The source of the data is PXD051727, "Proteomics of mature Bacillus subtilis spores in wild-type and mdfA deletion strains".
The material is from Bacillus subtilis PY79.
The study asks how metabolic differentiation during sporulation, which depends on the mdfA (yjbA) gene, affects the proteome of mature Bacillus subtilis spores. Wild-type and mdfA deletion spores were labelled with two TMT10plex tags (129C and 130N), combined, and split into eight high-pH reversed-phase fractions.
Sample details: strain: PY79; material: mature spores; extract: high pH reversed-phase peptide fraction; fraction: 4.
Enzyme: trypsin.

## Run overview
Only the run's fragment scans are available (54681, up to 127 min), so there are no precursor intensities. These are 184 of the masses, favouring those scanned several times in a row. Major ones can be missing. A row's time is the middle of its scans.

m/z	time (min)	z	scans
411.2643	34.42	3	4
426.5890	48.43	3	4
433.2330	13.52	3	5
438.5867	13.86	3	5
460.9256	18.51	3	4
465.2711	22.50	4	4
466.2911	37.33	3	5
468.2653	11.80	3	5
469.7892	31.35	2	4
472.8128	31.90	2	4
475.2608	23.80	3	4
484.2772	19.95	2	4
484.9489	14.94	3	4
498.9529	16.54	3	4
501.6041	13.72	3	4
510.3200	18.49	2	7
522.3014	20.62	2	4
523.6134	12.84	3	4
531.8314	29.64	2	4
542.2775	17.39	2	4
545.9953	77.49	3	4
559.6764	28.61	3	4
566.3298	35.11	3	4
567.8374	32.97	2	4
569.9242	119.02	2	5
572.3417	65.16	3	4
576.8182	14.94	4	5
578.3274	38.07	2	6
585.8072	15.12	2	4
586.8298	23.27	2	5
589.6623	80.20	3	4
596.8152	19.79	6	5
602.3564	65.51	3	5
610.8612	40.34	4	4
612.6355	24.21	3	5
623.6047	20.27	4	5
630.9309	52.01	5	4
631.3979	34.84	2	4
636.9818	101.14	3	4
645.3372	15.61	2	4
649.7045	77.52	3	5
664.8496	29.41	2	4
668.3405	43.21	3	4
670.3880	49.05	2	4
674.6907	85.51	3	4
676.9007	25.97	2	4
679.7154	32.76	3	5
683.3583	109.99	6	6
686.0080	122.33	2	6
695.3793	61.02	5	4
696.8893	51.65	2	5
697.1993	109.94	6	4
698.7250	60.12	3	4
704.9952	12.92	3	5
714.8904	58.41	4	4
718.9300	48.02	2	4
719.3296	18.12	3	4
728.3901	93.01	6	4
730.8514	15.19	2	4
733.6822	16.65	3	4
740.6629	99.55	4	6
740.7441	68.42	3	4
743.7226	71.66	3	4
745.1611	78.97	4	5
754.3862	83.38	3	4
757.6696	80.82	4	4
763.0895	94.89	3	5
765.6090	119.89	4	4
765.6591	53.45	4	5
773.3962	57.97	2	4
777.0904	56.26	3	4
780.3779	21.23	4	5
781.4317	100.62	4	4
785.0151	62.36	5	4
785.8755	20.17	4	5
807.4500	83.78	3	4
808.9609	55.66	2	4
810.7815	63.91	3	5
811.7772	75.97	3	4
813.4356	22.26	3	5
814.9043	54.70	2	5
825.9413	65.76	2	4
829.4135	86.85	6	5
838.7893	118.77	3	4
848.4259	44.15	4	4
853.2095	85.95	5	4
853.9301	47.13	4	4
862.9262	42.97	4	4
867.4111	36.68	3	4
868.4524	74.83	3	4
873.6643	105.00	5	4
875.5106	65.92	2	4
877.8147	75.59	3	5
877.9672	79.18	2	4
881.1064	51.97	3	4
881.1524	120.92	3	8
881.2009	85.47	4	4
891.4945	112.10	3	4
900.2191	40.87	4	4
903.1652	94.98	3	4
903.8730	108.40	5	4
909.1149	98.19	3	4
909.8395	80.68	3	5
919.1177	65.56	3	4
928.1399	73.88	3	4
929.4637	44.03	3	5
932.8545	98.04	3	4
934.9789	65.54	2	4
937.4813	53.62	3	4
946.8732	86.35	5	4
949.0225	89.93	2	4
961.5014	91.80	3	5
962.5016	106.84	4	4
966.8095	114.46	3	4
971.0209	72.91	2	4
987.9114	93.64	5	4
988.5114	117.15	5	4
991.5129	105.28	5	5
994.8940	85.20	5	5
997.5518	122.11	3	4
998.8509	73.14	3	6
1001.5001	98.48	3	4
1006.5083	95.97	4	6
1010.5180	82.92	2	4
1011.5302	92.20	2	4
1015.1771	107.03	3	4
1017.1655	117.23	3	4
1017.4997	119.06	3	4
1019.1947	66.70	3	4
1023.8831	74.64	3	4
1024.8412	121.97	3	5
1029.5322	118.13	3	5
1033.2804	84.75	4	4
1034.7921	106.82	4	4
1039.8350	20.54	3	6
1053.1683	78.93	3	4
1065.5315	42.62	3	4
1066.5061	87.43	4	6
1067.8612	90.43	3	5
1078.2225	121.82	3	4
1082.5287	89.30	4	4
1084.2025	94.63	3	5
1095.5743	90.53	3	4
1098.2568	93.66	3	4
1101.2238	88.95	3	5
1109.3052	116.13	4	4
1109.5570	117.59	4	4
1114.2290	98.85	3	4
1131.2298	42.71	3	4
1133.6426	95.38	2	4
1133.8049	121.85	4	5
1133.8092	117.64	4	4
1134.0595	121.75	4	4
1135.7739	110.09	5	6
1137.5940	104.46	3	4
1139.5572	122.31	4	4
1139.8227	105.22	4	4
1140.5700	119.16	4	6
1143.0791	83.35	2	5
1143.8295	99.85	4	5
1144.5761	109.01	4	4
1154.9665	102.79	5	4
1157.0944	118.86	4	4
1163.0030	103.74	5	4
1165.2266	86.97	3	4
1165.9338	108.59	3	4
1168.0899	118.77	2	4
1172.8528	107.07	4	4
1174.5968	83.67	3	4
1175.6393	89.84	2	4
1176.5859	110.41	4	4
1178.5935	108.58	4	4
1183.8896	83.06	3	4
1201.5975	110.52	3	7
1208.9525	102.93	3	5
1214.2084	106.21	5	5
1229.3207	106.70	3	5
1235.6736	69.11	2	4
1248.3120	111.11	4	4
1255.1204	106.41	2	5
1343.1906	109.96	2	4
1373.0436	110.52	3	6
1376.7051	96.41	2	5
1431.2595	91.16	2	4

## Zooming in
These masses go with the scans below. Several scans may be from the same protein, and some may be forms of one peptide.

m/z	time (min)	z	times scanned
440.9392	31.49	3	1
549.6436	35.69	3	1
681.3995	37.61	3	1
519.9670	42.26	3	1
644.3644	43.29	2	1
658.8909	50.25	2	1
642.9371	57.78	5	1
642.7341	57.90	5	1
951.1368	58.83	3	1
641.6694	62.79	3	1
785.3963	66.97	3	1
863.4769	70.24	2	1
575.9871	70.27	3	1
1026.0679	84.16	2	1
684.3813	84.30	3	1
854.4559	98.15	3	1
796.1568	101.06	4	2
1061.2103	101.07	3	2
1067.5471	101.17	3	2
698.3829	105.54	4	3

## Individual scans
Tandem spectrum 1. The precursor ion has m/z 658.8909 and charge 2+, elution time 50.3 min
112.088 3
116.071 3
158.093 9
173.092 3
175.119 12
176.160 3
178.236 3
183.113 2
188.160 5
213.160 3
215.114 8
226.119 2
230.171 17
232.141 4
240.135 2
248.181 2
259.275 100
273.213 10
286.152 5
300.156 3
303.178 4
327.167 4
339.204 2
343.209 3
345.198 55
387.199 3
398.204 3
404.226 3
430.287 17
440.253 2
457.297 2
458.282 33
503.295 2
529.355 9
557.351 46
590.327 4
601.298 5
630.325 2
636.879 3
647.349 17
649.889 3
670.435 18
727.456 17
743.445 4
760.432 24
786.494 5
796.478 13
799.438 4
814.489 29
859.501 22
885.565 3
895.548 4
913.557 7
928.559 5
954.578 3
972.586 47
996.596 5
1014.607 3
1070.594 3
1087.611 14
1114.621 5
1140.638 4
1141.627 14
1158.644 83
Likeliest peptide: [TMT6plex]-DIVIGSVTAGR
Certainty: 0.99
Interpreted peaks: 112.088 (immonium R-NH3), 158.093 (y1-NH3), 173.092 (internal-TA), 175.119 (y1), 213.160 (internal-IV), 215.114 (y2-NH3), 230.171 (intact tag), 232.141 (y2), 286.152 (y3-NH3), 303.178 (y3), 345.198 (b1), 387.199 (y4-NH3), 404.226 (y4), 430.287 (a2), 458.282 (b2), 503.295 (y5), 529.355 (a3), 557.351 (b3), 590.327 (y6), 630.325 (y7-NH3), 647.349 (y7), 649.889 (parent-H2O++), 670.435 (b4), 727.456 (b5), 760.432 (y8), 786.494 (a6), 796.478 (b6-H2O), 814.489 (b6), 859.501 (y9), 885.565 (a7), 895.548 (b7-H2O), 913.557 (b7), 954.578 (y10-H2O), 972.586 (y10), 996.596 (b8-H2O), 1014.607 (b8)

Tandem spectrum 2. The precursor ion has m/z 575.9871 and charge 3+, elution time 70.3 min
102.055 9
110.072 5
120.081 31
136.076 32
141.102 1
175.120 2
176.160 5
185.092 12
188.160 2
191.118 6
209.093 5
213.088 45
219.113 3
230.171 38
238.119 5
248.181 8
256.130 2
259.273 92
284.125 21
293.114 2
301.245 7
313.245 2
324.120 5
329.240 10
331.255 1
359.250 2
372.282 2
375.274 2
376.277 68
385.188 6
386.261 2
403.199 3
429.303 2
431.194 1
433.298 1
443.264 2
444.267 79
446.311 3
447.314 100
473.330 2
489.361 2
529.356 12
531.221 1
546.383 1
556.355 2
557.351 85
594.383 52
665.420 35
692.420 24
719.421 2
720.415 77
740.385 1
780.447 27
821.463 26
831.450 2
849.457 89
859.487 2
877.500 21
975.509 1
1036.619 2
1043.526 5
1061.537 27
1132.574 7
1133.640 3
Likeliest peptide: [TMT6plex]-VDLYEPDAFAK[TMT6plex]
Certainty: 0.99
Interpreted peaks: 102.055 (immonium E), 120.081 (immonium F), 136.076 (immonium Y), 185.092 (internal-PD-CO), 191.118 (internal-AF-CO), 213.088 (internal-PD), 219.113 (internal-AF), 230.171 (intact tag), 284.125 (internal-PDA), 293.114 (internal-YE), 301.245 (a1), 329.240 (b1), 359.250 (y1-NH3), 376.277 (y1), 429.303 (y2-H2O), 431.194 (internal-PDAF), 444.267 (b2), 447.314 (y2), 529.356 (a3), 557.351 (b3), 594.383 (y3), 665.420 (y4), 692.420 (a4), 720.415 (b4), 780.447 (y5), 821.463 (a5), 831.450 (b5-H2O), 849.457 (b5), 859.487 (y6-H2O), 877.500 (y6), 1043.526 (b7-H2O), 1061.537 (b7), 1132.574 (b8)

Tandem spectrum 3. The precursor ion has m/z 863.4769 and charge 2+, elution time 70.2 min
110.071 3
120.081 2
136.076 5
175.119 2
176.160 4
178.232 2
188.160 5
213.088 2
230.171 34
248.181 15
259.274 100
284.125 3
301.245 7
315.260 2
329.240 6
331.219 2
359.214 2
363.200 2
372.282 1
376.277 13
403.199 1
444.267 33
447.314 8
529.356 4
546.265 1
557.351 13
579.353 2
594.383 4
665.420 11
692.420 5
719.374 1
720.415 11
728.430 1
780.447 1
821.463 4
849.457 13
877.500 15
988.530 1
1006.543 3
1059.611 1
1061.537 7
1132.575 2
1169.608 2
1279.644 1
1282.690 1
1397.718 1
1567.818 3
The same neutral mass as scan 2, in a different charge state and at about the same time. Shared peaks include that scan's b7, b8, y1, y2, y3, y4, y5 and y6.
Likeliest peptide: [TMT6plex]-VDLYEPDAFAK[TMT6plex]
Certainty: 0.99
Interpreted peaks: 120.081 (immonium F), 136.076 (immonium Y), 213.088 (internal-PD), 230.171 (intact tag), 284.125 (internal-PDA), 301.245 (a1), 329.240 (b1), 376.277 (y1), 444.267 (b2), 447.314 (y2), 529.356 (a3), 557.351 (b3), 594.383 (y3), 665.420 (y4), 692.420 (a4), 720.415 (b4), 780.447 (y5), 821.463 (a5), 849.457 (b5), 877.500 (y6), 988.530 (y7-H2O), 1006.543 (y7), 1061.537 (b7), 1132.575 (b8), 1169.608 (y8), 1279.644 (b9), 1282.690 (y9), 1397.718 (y10)

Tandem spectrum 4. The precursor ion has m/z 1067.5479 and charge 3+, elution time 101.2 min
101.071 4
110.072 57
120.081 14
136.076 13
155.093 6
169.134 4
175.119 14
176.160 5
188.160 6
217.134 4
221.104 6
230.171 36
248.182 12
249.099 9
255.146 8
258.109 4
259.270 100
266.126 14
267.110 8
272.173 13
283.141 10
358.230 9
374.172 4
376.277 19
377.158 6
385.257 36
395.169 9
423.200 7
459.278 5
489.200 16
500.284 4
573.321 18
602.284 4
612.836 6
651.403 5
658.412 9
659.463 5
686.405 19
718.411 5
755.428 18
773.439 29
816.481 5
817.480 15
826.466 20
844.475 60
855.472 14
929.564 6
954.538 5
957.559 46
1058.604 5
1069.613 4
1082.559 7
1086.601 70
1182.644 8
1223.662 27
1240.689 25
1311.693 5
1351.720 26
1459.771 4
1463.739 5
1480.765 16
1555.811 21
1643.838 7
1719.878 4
Likeliest peptide: [TMT6plex]-QTNLSALEHQEYPFEDLVNQLDLPR selected as M+2
Certainty: 0.99
Interpreted peaks: 101.071 (immonium Q), 110.072 (immonium H), 120.081 (immonium F), 136.076 (immonium Y), 175.119 (y1), 230.171 (intact tag), 249.099 (internal-EH-H2O), 255.146 (y2-NH3), 258.109 (internal-QE), 266.126 (internal-HQ), 267.110 (internal-EH), 272.173 (y2), 358.230 (b1), 374.172 (internal-PFE), 377.158 (internal-EHQ-H2O), 385.257 (y3), 395.169 (internal-EHQ), 459.278 (b2), 489.200 (internal-PFED), 500.284 (y4), 573.321 (b3), 602.284 (internal-PFEDL), 658.412 (a4), 686.405 (b4), 755.428 (b5-H2O), 773.439 (b5), 816.481 (a6), 817.480 (a6 isotope), 826.466 (b6-H2O), 844.475 (b6), 855.472 (y7), 929.564 (a7), 954.538 (y8), 957.559 (b7), 1058.604 (a8), 1086.601 (b8), 1182.644 (y10), 1223.662 (b9), 1311.693 (y11), 1351.720 (b10), 1463.739 (b11-NH3), 1480.765 (b11), 1555.811 (y13), 1643.838 (b12)

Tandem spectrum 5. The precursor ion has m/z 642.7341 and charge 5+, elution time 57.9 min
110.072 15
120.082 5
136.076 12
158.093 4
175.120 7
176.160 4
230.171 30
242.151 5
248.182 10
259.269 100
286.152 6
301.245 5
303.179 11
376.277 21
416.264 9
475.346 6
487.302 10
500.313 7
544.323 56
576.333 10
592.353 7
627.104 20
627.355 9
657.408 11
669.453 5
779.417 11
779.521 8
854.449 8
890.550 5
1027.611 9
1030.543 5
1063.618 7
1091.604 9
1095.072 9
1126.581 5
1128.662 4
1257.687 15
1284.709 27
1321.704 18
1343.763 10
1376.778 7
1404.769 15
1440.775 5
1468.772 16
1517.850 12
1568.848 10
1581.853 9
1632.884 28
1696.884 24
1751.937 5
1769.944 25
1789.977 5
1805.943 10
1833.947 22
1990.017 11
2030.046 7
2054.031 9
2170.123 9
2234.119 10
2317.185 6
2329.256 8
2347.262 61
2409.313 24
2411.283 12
Likeliest peptide: [TMT6plex]-K[TMT6plex]M[Oxidation]YGHTEFIN[Deamidated]HYGPTEATIGAIAGR
Certainty: 0.98
Interpreted peaks: 110.072 (immonium H), 120.082 (immonium F), 136.076 (immonium Y), 158.093 (y1-NH3), 175.120 (y1), 230.171 (intact tag), 242.151 (internal-IGA), 286.152 (y3-NH3), 303.179 (y3), 416.264 (y4), 487.302 (y5), 544.323 (y6), 657.408 (y7), 890.550 (b4-CH4SO), 1027.611 (b5-CH4SO), 1063.618 (a5), 1091.604 (b5), 1128.662 (b6-CH4SO), 1321.704 (b7), 1404.769 (b8-CH4SO), 1440.775 (a8), 1468.772 (b8), 1517.850 (b9-CH4SO), 1581.853 (b9), 1632.884 (b10-CH4SO), 1696.884 (b10), 1769.944 (b11-CH4SO), 1805.943 (a11), 1833.947 (b11), 2054.031 (b13), 2234.119 (b15-H2O), 2317.185 (b16-CH4SO)

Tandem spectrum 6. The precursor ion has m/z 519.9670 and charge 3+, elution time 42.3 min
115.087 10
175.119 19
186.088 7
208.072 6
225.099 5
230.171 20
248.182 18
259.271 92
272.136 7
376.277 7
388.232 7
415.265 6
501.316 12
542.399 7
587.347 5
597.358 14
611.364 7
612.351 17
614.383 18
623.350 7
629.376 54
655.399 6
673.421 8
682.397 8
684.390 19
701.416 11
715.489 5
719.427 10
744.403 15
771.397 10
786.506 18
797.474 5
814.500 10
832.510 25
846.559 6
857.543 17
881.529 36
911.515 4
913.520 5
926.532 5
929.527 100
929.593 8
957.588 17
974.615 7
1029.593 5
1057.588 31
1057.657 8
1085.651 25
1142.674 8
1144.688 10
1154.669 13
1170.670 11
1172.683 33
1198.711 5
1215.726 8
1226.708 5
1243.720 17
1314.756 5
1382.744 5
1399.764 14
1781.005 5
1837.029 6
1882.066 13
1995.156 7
Likeliest peptide: [TMT6plex]-LRDSLN[Deamidated]QLVNR
Certainty: 0.99
Interpreted peaks: 175.119 (y1), 230.171 (intact tag), 272.136 (y2-NH3), 388.232 (y3), 501.316 (y4), 597.358 (b3-NH3), 612.351 (y5-NH3), 614.383 (b3), 629.376 (y5), 673.421 (a4), 684.390 (b4-NH3), 701.416 (b4), 744.403 (y6), 786.506 (a5), 797.474 (b5-NH3), 814.500 (b5), 911.515 (b6-H2O), 929.527 (b6), 1029.593 (a7), 1057.588 (b7), 1142.674 (a8), 1170.670 (b8)

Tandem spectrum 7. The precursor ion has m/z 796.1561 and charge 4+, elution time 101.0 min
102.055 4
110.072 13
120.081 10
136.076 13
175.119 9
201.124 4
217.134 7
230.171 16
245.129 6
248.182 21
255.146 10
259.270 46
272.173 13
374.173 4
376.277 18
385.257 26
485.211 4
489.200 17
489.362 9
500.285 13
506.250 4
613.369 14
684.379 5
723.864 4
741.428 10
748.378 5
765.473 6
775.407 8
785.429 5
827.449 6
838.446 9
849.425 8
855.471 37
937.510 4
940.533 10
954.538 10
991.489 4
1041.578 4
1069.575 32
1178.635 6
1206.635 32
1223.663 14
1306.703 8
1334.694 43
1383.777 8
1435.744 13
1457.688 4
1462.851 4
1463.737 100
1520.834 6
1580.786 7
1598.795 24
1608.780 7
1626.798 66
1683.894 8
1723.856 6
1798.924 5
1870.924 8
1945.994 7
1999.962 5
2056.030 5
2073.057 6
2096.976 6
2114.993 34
Likeliest peptide: [TMT6plex]-QTN[Ammonia-loss]LSALEHQEYPFEDLVNQLDLPR
Certainty: 0.30
Also possible: [TMT6plex]-Q[Ammonia-loss]TNLSALEHQEYPFEDLVNQLDLPR, 0.30; [TMT6plex]-QTNLSALEHQ[Ammonia-loss]EYPFEDLVNQLDLPR, 0.10
Interpreted peaks (top candidate): 102.055 (immonium E), 110.072 (immonium H), 120.081 (immonium F), 136.076 (immonium Y), 175.119 (y1), 201.124 (internal-LS), 217.134 (internal-PF-CO), 230.171 (intact tag), 245.129 (internal-PF), 255.146 (y2-NH3), 272.173 (y2), 374.173 (internal-PFE), 385.257 (y3), 489.200 (internal-PFED), 500.285 (y4), 613.369 (y5), 723.864 (b11-NH3++), 741.428 (y6), 827.449 (b6), 838.446 (y7-NH3), 855.471 (y7), 937.510 (y8-NH3), 940.533 (b7), 954.538 (y8), 991.489 (b15-H2O++), 1041.578 (a8), 1069.575 (b8), 1178.635 (a9), 1206.635 (b9), 1306.703 (a10), 1334.694 (b10), 1435.744 (a11), 1463.737 (b11), 1608.780 (b12-H2O), 1626.798 (b12), 1723.856 (b13), 1870.924 (b14), 1999.962 (b15), 2096.976 (b16-H2O), 2114.993 (b16)

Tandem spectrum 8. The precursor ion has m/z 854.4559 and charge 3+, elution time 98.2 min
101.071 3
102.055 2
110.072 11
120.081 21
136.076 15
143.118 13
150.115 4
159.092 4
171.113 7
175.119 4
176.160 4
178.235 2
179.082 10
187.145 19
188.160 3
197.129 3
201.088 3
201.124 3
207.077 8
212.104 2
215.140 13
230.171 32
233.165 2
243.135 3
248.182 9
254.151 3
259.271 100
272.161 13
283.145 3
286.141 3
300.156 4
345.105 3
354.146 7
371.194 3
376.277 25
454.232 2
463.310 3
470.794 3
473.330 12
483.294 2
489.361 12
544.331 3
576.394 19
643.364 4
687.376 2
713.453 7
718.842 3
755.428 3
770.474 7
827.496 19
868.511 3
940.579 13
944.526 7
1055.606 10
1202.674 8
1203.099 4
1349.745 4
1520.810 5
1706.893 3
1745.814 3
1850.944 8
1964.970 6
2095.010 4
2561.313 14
Likeliest peptide: TLGIEAIGIDDNFFDLGGHSLK[TMT6plex]
Certainty: 0.99
Interpreted peaks: 102.055 (immonium E), 110.072 (immonium H), 120.081 (immonium F), 187.145 (a2), 197.129 (b2-H2O), 215.140 (b2), 230.171 (intact tag), 254.151 (b3-H2O), 272.161 (b3), 286.141 (internal-GID), 300.156 (internal-GIE), 345.105 (internal-DDN), 371.194 (internal-GIEA), 376.277 (y1), 470.794 (y7++), 489.361 (y2), 576.394 (y3), 713.453 (y4), 755.428 (b8), 770.474 (y5), 827.496 (y6), 868.511 (b9), 940.579 (y7), 1055.606 (y8), 1202.674 (y9), 1349.745 (y10)

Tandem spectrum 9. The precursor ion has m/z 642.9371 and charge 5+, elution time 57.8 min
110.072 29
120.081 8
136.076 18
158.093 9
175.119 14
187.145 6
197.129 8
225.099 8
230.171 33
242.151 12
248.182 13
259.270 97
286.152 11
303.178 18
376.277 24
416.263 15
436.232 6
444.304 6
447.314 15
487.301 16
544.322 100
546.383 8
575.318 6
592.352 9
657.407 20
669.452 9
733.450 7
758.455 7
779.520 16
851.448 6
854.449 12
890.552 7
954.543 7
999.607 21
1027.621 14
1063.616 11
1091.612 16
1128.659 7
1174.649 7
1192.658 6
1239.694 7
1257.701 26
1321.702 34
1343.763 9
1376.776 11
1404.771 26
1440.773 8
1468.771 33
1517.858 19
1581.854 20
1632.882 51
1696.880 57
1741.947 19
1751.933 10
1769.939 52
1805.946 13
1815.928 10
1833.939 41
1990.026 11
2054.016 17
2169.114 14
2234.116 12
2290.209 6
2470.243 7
Likeliest peptide: [TMT6plex]-K[TMT6plex]M[Oxidation]YGHTEFIN[Deamidated]HYGPTEATIGAIAGR selected as M+1
Certainty: 0.85
Interpreted peaks: 110.072 (immonium H), 120.081 (immonium F), 136.076 (immonium Y), 158.093 (y1-NH3), 175.119 (y1), 230.171 (intact tag), 242.151 (internal-IGA), 286.152 (y3-NH3), 303.178 (y3), 416.263 (y4), 487.301 (y5), 544.322 (y6), 657.407 (y7), 758.455 (y8), 890.552 (b4-CH4SO), 954.543 (b4), 1063.616 (a5), 1091.612 (b5), 1128.659 (b6-CH4SO), 1174.649 (b6-H2O), 1192.658 (b6), 1257.701 (b7-CH4SO), 1321.702 (b7), 1404.771 (b8-CH4SO), 1440.773 (a8), 1468.771 (b8), 1517.858 (b9-CH4SO), 1581.854 (b9), 1632.882 (b10-CH4SO), 1696.880 (b10), 1769.939 (b11-CH4SO), 1805.946 (a11), 1815.928 (b11-H2O), 1833.939 (b11), 1990.026 (b13-CH4SO), 2054.016 (b13), 2234.116 (b15-H2O)

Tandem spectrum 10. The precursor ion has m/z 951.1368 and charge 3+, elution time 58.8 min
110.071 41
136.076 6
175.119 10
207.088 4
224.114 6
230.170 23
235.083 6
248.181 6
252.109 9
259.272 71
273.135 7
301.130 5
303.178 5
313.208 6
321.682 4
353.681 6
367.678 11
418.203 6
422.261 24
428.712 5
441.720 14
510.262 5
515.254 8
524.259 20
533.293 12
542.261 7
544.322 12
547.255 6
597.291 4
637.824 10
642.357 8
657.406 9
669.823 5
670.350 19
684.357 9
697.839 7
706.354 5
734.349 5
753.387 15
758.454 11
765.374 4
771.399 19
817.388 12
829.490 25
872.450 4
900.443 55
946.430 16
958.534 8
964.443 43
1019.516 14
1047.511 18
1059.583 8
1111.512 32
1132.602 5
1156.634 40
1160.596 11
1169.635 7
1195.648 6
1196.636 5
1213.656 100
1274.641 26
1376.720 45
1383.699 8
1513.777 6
Compared with scan 5, the neutral mass is about 358.25 Da lighter. The peaks in common include scan 5's y1, y3, y6 and y7.
Likeliest peptide: [TMT6plex]-M[Oxidation]YGHTEFINHYGPTEATIGAIAGR
Certainty: 0.99
Interpreted peaks: 110.071 (immonium H), 136.076 (immonium Y), 175.119 (y1), 224.114 (internal-NH-CO), 230.170 (intact tag), 252.109 (internal-NH), 273.135 (internal-HY-CO), 301.130 (internal-HY), 303.178 (y3), 367.678 (b4++), 418.203 (b5++), 533.293 (b3-CH4SO), 544.322 (y6), 547.255 (b7-H2O++), 597.291 (b3), 657.406 (y7), 669.823 (b9++), 670.350 (b4-CH4SO), 706.354 (a4), 734.349 (b4), 758.454 (y8), 771.399 (b5-CH4SO), 817.388 (b5-H2O), 829.490 (y9), 900.443 (b6-CH4SO), 946.430 (b6-H2O), 958.534 (y10), 964.443 (b6), 1047.511 (b7-CH4SO), 1059.583 (y11), 1111.512 (b7), 1156.634 (y12), 1160.596 (b8-CH4SO), 1195.648 (y13-H2O), 1196.636 (y13-NH3), 1213.656 (y13), 1274.641 (b9-CH4SO), 1376.720 (y14), 1513.777 (y15)

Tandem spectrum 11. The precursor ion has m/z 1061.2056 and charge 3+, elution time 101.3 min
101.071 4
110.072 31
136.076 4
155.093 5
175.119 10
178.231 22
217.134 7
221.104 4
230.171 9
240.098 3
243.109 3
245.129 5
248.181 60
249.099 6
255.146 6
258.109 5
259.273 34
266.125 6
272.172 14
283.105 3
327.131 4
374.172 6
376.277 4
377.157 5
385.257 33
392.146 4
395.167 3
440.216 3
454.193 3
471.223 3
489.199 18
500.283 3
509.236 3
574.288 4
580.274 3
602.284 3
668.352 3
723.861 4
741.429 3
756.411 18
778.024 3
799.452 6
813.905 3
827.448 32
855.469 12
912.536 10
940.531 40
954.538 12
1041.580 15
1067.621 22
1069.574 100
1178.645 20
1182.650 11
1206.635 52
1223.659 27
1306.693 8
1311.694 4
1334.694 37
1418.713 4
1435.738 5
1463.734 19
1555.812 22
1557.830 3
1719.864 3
Likeliest peptide: [TMT6plex]-QTN[Ammonia-loss]LSALEHQEYPFEDLVNQLDLPR
Certainty: 0.40
Also possible: [TMT6plex]-Q[Ammonia-loss]TNLSALEHQEYPFEDLVNQLDLPR, 0.30
Interpreted peaks (top candidate): 101.071 (immonium Q), 110.072 (immonium H), 136.076 (immonium Y), 175.119 (y1), 217.134 (internal-PF-CO), 230.171 (intact tag), 240.098 (internal-QE-H2O), 243.109 (internal-NQ), 245.129 (internal-PF), 255.146 (y2-NH3), 258.109 (internal-QE), 266.125 (internal-HQ), 272.172 (y2), 374.172 (internal-PFE), 377.157 (internal-EHQ-H2O), 385.257 (y3), 392.146 (internal-FED), 395.167 (internal-EHQ), 471.223 (internal-NQLD), 489.199 (internal-PFED), 500.283 (y4), 602.284 (internal-PFEDL), 723.861 (b11-NH3++), 741.429 (y6), 756.411 (b5), 799.452 (a6), 813.905 (b12++), 827.448 (b6), 855.469 (y7), 912.536 (a7), 940.531 (b7), 954.538 (y8), 1041.580 (a8), 1067.621 (y9), 1069.574 (b8), 1178.645 (a9), 1182.650 (y10), 1206.635 (b9), 1306.693 (a10), 1311.694 (y11), 1334.694 (b10), 1435.738 (a11), 1463.734 (b11), 1555.812 (y13)

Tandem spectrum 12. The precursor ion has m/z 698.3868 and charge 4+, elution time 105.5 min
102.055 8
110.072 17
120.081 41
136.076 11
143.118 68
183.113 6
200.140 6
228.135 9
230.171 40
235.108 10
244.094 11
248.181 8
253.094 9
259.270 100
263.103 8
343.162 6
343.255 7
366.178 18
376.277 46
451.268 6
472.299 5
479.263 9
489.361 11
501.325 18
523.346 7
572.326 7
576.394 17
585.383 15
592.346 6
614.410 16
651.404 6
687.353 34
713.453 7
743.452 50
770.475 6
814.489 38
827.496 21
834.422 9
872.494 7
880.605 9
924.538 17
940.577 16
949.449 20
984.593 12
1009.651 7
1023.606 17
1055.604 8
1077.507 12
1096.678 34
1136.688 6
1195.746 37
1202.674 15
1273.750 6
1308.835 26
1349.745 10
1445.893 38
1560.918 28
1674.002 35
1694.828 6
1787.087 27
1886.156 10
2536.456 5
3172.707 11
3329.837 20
Compared with scan 8, the neutral mass is about 229.17 Da heavier. The peaks in common include scan 8's y3, y4, y5, y6, y7, y8, y9 and y10. Moved by the same mass: scan 8's b3 to 501.325, b8 to 984.593.
Likeliest peptide: [TMT6plex]-TLGIEAIGIDDNFFDLGGHSLK[TMT6plex]
Certainty: 0.90
Interpreted peaks: 102.055 (immonium E), 110.072 (immonium H), 120.081 (immonium F), 228.135 (internal-LGG), 230.171 (intact tag), 343.162 (internal-DLGG), 376.277 (y1), 489.361 (y2), 501.325 (b3), 576.394 (y3), 614.410 (b4), 713.453 (y4), 743.452 (b5), 770.475 (y5), 814.489 (b6), 827.496 (y6), 940.577 (y7), 984.593 (b8), 1055.604 (y8), 1202.674 (y9), 1349.745 (y10)

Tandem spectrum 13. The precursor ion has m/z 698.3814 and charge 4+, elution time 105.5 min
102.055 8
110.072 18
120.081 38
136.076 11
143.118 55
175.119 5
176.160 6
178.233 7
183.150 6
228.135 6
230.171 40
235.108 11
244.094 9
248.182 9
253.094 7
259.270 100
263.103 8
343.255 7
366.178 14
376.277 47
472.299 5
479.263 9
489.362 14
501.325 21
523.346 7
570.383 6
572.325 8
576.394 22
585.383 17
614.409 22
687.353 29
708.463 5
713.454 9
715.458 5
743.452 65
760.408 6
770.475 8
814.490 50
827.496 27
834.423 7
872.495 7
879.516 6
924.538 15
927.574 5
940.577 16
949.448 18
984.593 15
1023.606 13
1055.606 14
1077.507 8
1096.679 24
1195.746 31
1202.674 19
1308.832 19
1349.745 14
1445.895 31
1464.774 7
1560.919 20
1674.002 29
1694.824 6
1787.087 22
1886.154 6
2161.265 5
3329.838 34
Same precursor as scan 12 and at about the same time. The peaks in common include scan 12's y3, y4, y5, y6, y7, y8, y9 and y10.
Likeliest peptide: [TMT6plex]-TLGIEAIGIDDNFFDLGGHSLK[TMT6plex]
Certainty: 0.98
Interpreted peaks: 102.055 (immonium E), 110.072 (immonium H), 120.081 (immonium F), 228.135 (internal-LGG), 230.171 (intact tag), 376.277 (y1), 489.362 (y2), 501.325 (b3), 576.394 (y3), 614.409 (b4), 713.454 (y4), 715.458 (a5), 743.452 (b5), 770.475 (y5), 814.490 (b6), 827.496 (y6), 927.574 (b7), 940.577 (y7), 984.593 (b8), 1055.606 (y8), 1202.674 (y9), 1349.745 (y10)

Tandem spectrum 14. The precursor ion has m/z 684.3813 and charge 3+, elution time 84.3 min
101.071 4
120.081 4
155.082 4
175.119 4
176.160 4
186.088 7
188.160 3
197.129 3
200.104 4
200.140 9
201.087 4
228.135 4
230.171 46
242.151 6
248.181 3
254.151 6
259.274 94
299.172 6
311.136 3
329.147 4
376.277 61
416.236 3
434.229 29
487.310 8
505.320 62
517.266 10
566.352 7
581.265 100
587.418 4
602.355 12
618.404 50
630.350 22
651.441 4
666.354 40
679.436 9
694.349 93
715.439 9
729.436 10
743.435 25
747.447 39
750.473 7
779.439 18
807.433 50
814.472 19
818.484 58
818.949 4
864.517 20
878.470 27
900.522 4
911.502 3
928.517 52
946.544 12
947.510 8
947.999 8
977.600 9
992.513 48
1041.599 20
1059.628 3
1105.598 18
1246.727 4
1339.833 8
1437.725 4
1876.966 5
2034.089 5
Likeliest peptide: [TMT6plex]-GM[Oxidation]M[Oxidation]LIANIQAELEK[TMT6plex]
Certainty: 0.99
Interpreted peaks: 101.071 (immonium Q), 186.088 (internal-AN), 200.104 (internal-QA), 200.140 (internal-NI-CO), 201.087 (internal-AE), 228.135 (internal-NI), 230.171 (intact tag), 242.151 (internal-IQ), 299.172 (internal-IAN), 311.136 (internal-QAE-H2O), 329.147 (internal-QAE), 376.277 (y1), 434.229 (b2), 487.310 (y2-H2O), 505.320 (y2), 517.266 (b3-CH4SO), 581.265 (b3), 618.404 (y3), 630.350 (b4-CH4SO), 666.354 (a4), 694.349 (b4), 729.436 (y4-H2O), 743.435 (b5-CH4SO), 747.447 (y4), 779.439 (a5), 807.433 (b5), 814.472 (b6-CH4SO), 818.484 (y5), 878.470 (b6), 928.517 (b7-CH4SO), 946.544 (y6), 992.513 (b7), 1041.599 (b8-CH4SO), 1059.628 (y7), 1105.598 (b8)

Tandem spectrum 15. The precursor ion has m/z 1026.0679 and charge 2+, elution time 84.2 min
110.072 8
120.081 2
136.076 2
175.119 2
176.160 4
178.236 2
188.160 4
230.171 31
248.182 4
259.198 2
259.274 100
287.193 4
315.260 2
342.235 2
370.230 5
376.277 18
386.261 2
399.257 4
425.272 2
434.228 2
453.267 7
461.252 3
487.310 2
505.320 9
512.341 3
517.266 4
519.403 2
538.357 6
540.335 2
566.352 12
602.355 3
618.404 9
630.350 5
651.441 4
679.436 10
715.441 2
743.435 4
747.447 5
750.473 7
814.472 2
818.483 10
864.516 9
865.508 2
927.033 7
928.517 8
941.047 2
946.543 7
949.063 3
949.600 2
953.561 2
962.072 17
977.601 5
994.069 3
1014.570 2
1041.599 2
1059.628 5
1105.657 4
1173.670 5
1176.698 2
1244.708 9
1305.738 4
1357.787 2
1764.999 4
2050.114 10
The same neutral mass as scan 14, in a different charge state and at about the same time. Recurring here: that scan's b2, y1, y2, y3, y4, y5, y6 and y7.
Likeliest peptide: [TMT6plex]-GM[Oxidation]M[Oxidation]LIANIQAELEK[TMT6plex]
Certainty: 0.99
Interpreted peaks: 230.171 (intact tag), 259.198 (a1), 287.193 (b1), 370.230 (b2-CH4SO), 376.277 (y1), 434.228 (b2), 487.310 (y2-H2O), 505.320 (y2), 517.266 (b3-CH4SO), 618.404 (y3), 630.350 (b4-CH4SO), 743.435 (b5-CH4SO), 747.447 (y4), 814.472 (b6-CH4SO), 818.483 (y5), 928.517 (b7-CH4SO), 946.543 (y6), 994.069 (parent-CH4SO++), 1041.599 (b8-CH4SO), 1059.628 (y7), 1173.670 (y8), 1244.708 (y9), 1357.787 (y10)

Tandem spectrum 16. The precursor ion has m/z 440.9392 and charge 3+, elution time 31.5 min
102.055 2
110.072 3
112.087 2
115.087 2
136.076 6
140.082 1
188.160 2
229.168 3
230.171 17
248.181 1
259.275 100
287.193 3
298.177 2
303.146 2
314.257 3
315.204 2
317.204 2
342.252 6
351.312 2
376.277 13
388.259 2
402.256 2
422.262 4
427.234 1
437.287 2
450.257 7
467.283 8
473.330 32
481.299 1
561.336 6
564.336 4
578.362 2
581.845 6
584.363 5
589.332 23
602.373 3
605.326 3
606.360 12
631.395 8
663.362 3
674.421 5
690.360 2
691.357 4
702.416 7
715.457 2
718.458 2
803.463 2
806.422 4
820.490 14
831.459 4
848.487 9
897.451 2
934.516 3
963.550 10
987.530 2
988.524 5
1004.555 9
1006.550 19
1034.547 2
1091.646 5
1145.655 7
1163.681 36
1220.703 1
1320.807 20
Likeliest peptide: [TMT6plex]-GYRIEPK[TMT6plex]
Certainty: 0.99
Interpreted peaks: 102.055 (immonium E), 112.087 (immonium R-NH3), 136.076 (immonium Y), 230.171 (intact tag), 287.193 (b1), 376.277 (y1), 422.262 (a2), 450.257 (b2), 473.330 (y2), 578.362 (a3), 584.363 (y3-H2O), 589.332 (b3-NH3), 602.373 (y3), 606.360 (b3), 702.416 (b4-NH3), 715.457 (y4), 820.490 (a5), 831.459 (b5-NH3), 848.487 (b5), 1320.807 (parent)

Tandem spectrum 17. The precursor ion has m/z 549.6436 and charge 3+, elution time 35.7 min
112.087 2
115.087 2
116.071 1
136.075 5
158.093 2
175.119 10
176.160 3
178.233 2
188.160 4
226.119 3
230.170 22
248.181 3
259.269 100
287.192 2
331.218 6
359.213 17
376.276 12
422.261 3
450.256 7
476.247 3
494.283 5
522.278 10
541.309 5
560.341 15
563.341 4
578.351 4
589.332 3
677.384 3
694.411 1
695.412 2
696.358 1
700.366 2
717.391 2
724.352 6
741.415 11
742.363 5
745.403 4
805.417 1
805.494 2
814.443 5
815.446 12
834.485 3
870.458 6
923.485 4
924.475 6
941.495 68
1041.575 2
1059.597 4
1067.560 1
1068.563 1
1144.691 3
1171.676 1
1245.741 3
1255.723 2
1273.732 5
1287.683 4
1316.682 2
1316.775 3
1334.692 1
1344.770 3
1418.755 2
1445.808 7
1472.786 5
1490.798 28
Likeliest peptide: [TMT6plex]-GYLNRPQLTAER
Certainty: 0.90
Interpreted peaks: 112.087 (immonium R-NH3), 136.075 (immonium Y), 158.093 (y1-NH3), 175.119 (y1), 230.170 (intact tag), 287.192 (b1), 422.261 (a2), 450.256 (b2), 476.247 (y4), 563.341 (b3), 589.332 (y5), 677.384 (b4), 700.366 (y6-NH3), 717.391 (y6), 814.443 (y7), 1041.575 (b7-NH3), 1067.560 (y9-NH3), 1068.563 (y9-NH3 isotope), 1171.676 (b8)

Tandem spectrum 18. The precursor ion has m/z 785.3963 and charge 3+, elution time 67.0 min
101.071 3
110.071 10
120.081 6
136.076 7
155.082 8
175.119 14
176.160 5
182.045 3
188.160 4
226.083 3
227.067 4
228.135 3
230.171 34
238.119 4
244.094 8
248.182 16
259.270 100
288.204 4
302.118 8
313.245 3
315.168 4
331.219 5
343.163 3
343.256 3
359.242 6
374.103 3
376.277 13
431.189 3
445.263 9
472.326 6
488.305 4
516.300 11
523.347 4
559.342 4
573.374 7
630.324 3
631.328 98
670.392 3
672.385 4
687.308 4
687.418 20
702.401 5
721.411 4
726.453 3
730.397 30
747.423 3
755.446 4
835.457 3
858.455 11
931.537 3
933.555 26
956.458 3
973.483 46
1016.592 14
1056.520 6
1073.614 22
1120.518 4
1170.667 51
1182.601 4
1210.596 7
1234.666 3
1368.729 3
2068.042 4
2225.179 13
Likeliest peptide: [TMT6plex]-TNADVQDM[Oxidation]PGM[Oxidation]FVNTLALR
Certainty: 0.99
Interpreted peaks: 101.071 (immonium Q), 120.081 (immonium F), 155.082 (internal-PG), 175.119 (y1), 228.135 (internal-VQ), 230.171 (intact tag), 244.094 (internal-QD), 288.204 (y2), 302.118 (internal-M[Oxidation]PG), 315.168 (internal-VNT), 331.219 (b1), 343.163 (internal-DVQ), 359.242 (y3), 445.263 (b2), 472.326 (y4), 488.305 (a3), 516.300 (b3), 573.374 (y5), 631.328 (b4), 670.392 (y6-NH3), 687.418 (y6), 702.401 (a5), 730.397 (b5), 858.455 (b6), 933.555 (y8), 956.458 (b7-NH3), 973.483 (b7), 1016.592 (y9-CH4SO), 1056.520 (b8-CH4SO), 1073.614 (y10-CH4SO), 1120.518 (b8), 1170.667 (y11-CH4SO), 1210.596 (b10-CH4SO), 1234.666 (y11)

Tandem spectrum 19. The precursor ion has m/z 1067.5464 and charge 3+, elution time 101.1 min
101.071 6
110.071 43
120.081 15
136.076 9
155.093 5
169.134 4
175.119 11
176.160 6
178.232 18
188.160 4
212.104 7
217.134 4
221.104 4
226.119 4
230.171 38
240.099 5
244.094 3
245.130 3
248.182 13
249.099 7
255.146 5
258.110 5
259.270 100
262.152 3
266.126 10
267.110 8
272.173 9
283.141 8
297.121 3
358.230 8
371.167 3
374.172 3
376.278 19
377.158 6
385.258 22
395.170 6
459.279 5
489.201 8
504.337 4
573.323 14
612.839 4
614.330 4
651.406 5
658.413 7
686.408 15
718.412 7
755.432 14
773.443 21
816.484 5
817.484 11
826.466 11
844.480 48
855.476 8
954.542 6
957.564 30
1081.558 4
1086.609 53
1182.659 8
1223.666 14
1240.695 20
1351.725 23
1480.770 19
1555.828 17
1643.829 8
Likeliest peptide: [TMT6plex]-QTNLSALEHQEYPFEDLVNQLDLPR selected as M+2
Certainty: 0.99
Interpreted peaks: 101.071 (immonium Q), 110.071 (immonium H), 120.081 (immonium F), 136.076 (immonium Y), 175.119 (y1), 217.134 (internal-PF-CO), 230.171 (intact tag), 240.099 (internal-QE-H2O), 245.130 (internal-PF), 249.099 (internal-EH-H2O), 255.146 (y2-NH3), 258.110 (internal-QE), 266.126 (internal-HQ), 267.110 (internal-EH), 272.173 (y2), 358.230 (b1), 374.172 (internal-PFE), 377.158 (internal-EHQ-H2O), 385.258 (y3), 395.170 (internal-EHQ), 459.279 (b2), 489.201 (internal-PFED), 573.323 (b3), 658.413 (a4), 686.408 (b4), 755.432 (b5-H2O), 773.443 (b5), 816.484 (a6), 817.484 (a6 isotope), 826.466 (b6-H2O), 844.480 (b6), 855.476 (y7), 954.542 (y8), 957.564 (b7), 1086.609 (b8), 1182.659 (y10), 1223.666 (b9), 1351.725 (b10), 1480.770 (b11), 1555.828 (y13), 1643.829 (b12)

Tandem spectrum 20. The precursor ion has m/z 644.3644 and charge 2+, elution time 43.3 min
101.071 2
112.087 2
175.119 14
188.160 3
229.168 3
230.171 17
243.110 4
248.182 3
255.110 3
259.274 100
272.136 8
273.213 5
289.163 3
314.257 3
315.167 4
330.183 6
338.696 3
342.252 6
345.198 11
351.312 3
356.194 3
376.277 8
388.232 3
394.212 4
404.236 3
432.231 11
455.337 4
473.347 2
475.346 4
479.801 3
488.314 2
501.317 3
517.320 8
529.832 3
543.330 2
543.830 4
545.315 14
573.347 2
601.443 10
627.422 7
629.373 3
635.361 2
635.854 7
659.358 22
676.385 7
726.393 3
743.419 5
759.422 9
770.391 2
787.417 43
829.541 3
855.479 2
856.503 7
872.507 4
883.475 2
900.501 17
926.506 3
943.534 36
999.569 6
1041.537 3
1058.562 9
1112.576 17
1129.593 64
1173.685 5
Relative to scan 6, this peptide measures about 270.16 Da lighter. The peaks in common include scan 6's y1, y3, y4 and y5. Shifted by that mass: that scan's b6 to 659.358 (b4 here), b7 to 787.417 (b5 here), b8 to 900.501 (b6 here).
Likeliest peptide: [TMT6plex]-DSLNQLVNR
Certainty: 0.99
Interpreted peaks: 101.071 (immonium Q), 112.087 (immonium R-NH3), 175.119 (y1), 230.171 (intact tag), 243.110 (internal-NQ), 272.136 (y2-NH3), 289.163 (y2), 315.167 (internal-SLN), 345.198 (b1), 356.194 (internal-LNQ), 388.232 (y3), 404.236 (a2), 432.231 (b2), 501.317 (y4), 517.320 (a3), 545.315 (b3), 629.373 (y5), 635.361 (parent-H2O++), 635.854 (parent-NH3++), 659.358 (b4), 726.393 (y6-NH3), 743.419 (y6), 759.422 (a5), 770.391 (b5-NH3), 787.417 (b5), 856.503 (y7), 872.507 (a6), 883.475 (b6-NH3), 900.501 (b6), 926.506 (y8-NH3), 943.534 (y8), 999.569 (b7)

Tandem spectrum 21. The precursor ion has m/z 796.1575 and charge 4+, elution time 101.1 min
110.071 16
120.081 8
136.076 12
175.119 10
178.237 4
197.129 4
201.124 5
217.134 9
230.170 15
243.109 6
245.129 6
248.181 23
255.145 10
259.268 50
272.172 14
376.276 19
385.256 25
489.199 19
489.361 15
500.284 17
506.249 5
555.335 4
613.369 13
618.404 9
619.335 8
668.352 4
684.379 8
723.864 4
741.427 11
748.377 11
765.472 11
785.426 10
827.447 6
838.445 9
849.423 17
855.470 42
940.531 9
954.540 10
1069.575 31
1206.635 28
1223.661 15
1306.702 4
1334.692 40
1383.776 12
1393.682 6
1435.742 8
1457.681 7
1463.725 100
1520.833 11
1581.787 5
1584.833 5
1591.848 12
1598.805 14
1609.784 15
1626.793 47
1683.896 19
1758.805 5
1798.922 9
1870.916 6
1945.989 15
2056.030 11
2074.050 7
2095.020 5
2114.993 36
Likeliest peptide: [TMT6plex]-QTN[Ammonia-loss]LSALEHQEYPFEDLVNQLDLPR
Certainty: 0.35
Also possible: [TMT6plex]-Q[Ammonia-loss]TNLSALEHQEYPFEDLVNQLDLPR, 0.30; [TMT6plex]-QTNLSALEHQ[Ammonia-loss]EYPFEDLVNQLDLPR, 0.05
Interpreted peaks (top candidate): 110.071 (immonium H), 120.081 (immonium F), 136.076 (immonium Y), 175.119 (y1), 201.124 (internal-LS), 217.134 (internal-PF-CO), 230.170 (intact tag), 243.109 (internal-NQ), 245.129 (internal-PF), 255.145 (y2-NH3), 272.172 (y2), 385.256 (y3), 489.199 (internal-PFED), 500.284 (y4), 613.369 (y5), 723.864 (b11-NH3++), 741.427 (y6), 827.447 (b6), 838.445 (y7-NH3), 855.470 (y7), 940.531 (b7), 954.540 (y8), 1069.575 (b8), 1206.635 (b9), 1306.702 (a10), 1334.692 (b10), 1435.742 (a11), 1463.725 (b11), 1598.805 (a12), 1609.784 (b12-NH3), 1626.793 (b12), 1870.916 (b14), 2095.020 (y17-H2O), 2114.993 (b16)

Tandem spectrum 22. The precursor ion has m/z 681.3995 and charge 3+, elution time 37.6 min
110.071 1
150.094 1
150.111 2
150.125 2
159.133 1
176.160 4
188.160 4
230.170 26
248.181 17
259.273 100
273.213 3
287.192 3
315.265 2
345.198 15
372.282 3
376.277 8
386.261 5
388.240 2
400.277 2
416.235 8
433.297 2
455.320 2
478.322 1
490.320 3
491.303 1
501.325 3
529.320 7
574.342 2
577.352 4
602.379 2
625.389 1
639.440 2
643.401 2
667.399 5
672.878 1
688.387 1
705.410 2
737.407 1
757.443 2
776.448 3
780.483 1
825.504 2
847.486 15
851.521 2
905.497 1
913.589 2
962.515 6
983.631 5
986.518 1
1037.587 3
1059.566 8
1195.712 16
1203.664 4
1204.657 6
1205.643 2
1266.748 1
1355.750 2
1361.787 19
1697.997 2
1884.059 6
Likeliest peptide: [TMT6plex]-N[Deamidated]ALPK[TMT6plex]PN[Deamidated]AAQSGGK[TMT6plex]
Certainty: 0.99
Interpreted peaks: 230.170 (intact tag), 345.198 (b1), 376.277 (y1), 388.240 (a2), 416.235 (b2), 433.297 (y2), 490.320 (y3), 501.325 (a3), 529.320 (b3), 577.352 (y4), 639.440 (internal-ALPK[TMT6plex]), 667.399 (internal-PK[TMT6plex]PN[Deamidated]), 688.387 (y5-NH3), 705.410 (y5), 757.443 (y11++), 776.448 (y6), 847.486 (y7), 962.515 (y8), 983.631 (b5), 1059.566 (y9), 1195.712 (b7), 1266.748 (b8), 1697.997 (y13)

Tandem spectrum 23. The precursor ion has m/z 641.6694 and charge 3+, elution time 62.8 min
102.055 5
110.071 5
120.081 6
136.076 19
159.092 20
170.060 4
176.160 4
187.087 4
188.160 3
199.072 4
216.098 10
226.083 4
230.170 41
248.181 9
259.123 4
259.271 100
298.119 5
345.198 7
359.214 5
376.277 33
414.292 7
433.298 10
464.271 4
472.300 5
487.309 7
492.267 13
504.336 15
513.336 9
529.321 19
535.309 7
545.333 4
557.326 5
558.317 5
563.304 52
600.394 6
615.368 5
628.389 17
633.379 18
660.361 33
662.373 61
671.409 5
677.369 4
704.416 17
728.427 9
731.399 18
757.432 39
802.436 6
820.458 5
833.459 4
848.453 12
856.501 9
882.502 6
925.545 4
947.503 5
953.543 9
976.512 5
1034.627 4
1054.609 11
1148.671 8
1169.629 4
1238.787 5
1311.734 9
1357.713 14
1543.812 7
Likeliest peptide: [TMT6plex]-DFAVWQNEAEQK[TMT6plex]
Certainty: 0.99
Interpreted peaks: 102.055 (immonium E), 120.081 (immonium F), 159.092 (immonium W), 230.170 (intact tag), 345.198 (b1), 376.277 (y1), 464.271 (a2), 487.309 (y2-NH3), 492.267 (b2), 504.336 (y2), 535.309 (a3), 563.304 (b3), 615.368 (y3-H2O), 633.379 (y3), 662.373 (b4), 704.416 (y4), 820.458 (a5), 833.459 (y5), 848.453 (b5), 947.503 (y6), 976.512 (b6)

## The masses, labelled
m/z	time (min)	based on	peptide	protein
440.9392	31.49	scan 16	[TMT6plex]-GYRIEPK[TMT6plex]	srfAB
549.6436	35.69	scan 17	[TMT6plex]-GYLNRPQLTAER	srfAB
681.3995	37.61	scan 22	[TMT6plex]-N[Deamidated]ALPK[TMT6plex]PN[Deamidated]AAQSGGK[TMT6plex]	srfAB
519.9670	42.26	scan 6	[TMT6plex]-LRDSLN[Deamidated]QLVNR	srfAB
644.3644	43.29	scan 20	[TMT6plex]-DSLNQLVNR	srfAB
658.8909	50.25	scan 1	[TMT6plex]-DIVIGSVTAGR	srfAB
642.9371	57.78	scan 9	[TMT6plex]-K[TMT6plex]M[Oxidation]YGHTEFIN[Deamidated]HYGPTEATIGAIAGR selected as M+1	srfAB
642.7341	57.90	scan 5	[TMT6plex]-K[TMT6plex]M[Oxidation]YGHTEFIN[Deamidated]HYGPTEATIGAIAGR	srfAB
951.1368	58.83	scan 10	[TMT6plex]-M[Oxidation]YGHTEFINHYGPTEATIGAIAGR	srfAB
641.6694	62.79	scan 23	[TMT6plex]-DFAVWQNEAEQK[TMT6plex]	srfAB
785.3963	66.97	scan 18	[TMT6plex]-TNADVQDM[Oxidation]PGM[Oxidation]FVNTLALR	srfAB
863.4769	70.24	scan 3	[TMT6plex]-VDLYEPDAFAK[TMT6plex]	srfAB
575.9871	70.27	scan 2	[TMT6plex]-VDLYEPDAFAK[TMT6plex]	srfAB
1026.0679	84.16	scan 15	[TMT6plex]-GM[Oxidation]M[Oxidation]LIANIQAELEK[TMT6plex]	srfAB
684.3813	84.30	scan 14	[TMT6plex]-GM[Oxidation]M[Oxidation]LIANIQAELEK[TMT6plex]	srfAB
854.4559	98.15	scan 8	TLGIEAIGIDDNFFDLGGHSLK[TMT6plex]	srfAB
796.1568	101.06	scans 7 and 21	[TMT6plex]-QTN[Ammonia-loss]LSALEHQEYPFEDLVNQLDLPR (only a guess)	srfAB, if the peptide is right
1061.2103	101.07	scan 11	[TMT6plex]-QTN[Ammonia-loss]LSALEHQEYPFEDLVNQLDLPR (only a guess)	srfAB, if the peptide is right
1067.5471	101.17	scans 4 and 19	[TMT6plex]-QTNLSALEHQEYPFEDLVNQLDLPR selected as M+2	srfAB
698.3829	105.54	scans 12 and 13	[TMT6plex]-TLGIEAIGIDDNFFDLGGHSLK[TMT6plex]	srfAB

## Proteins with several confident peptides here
- Scans 1, 2, 3, 4, 5, 6, 8, 9, 10, 12, 13, 14, 15, 16, 17, 18, 19, 20, 22 and 23: 14 peptides of Surfactin synthase subunit 2 (srfAB, Q04747). These scans cover residues 1777-1812, 1853-1864, 1905-1911, 1988-2001, 2021-2056, 2136-2146, 2255-2266, 2349-2378 and 2396-2420 of its 3583 residues. Scans 7, 11 and 21 may belong here too.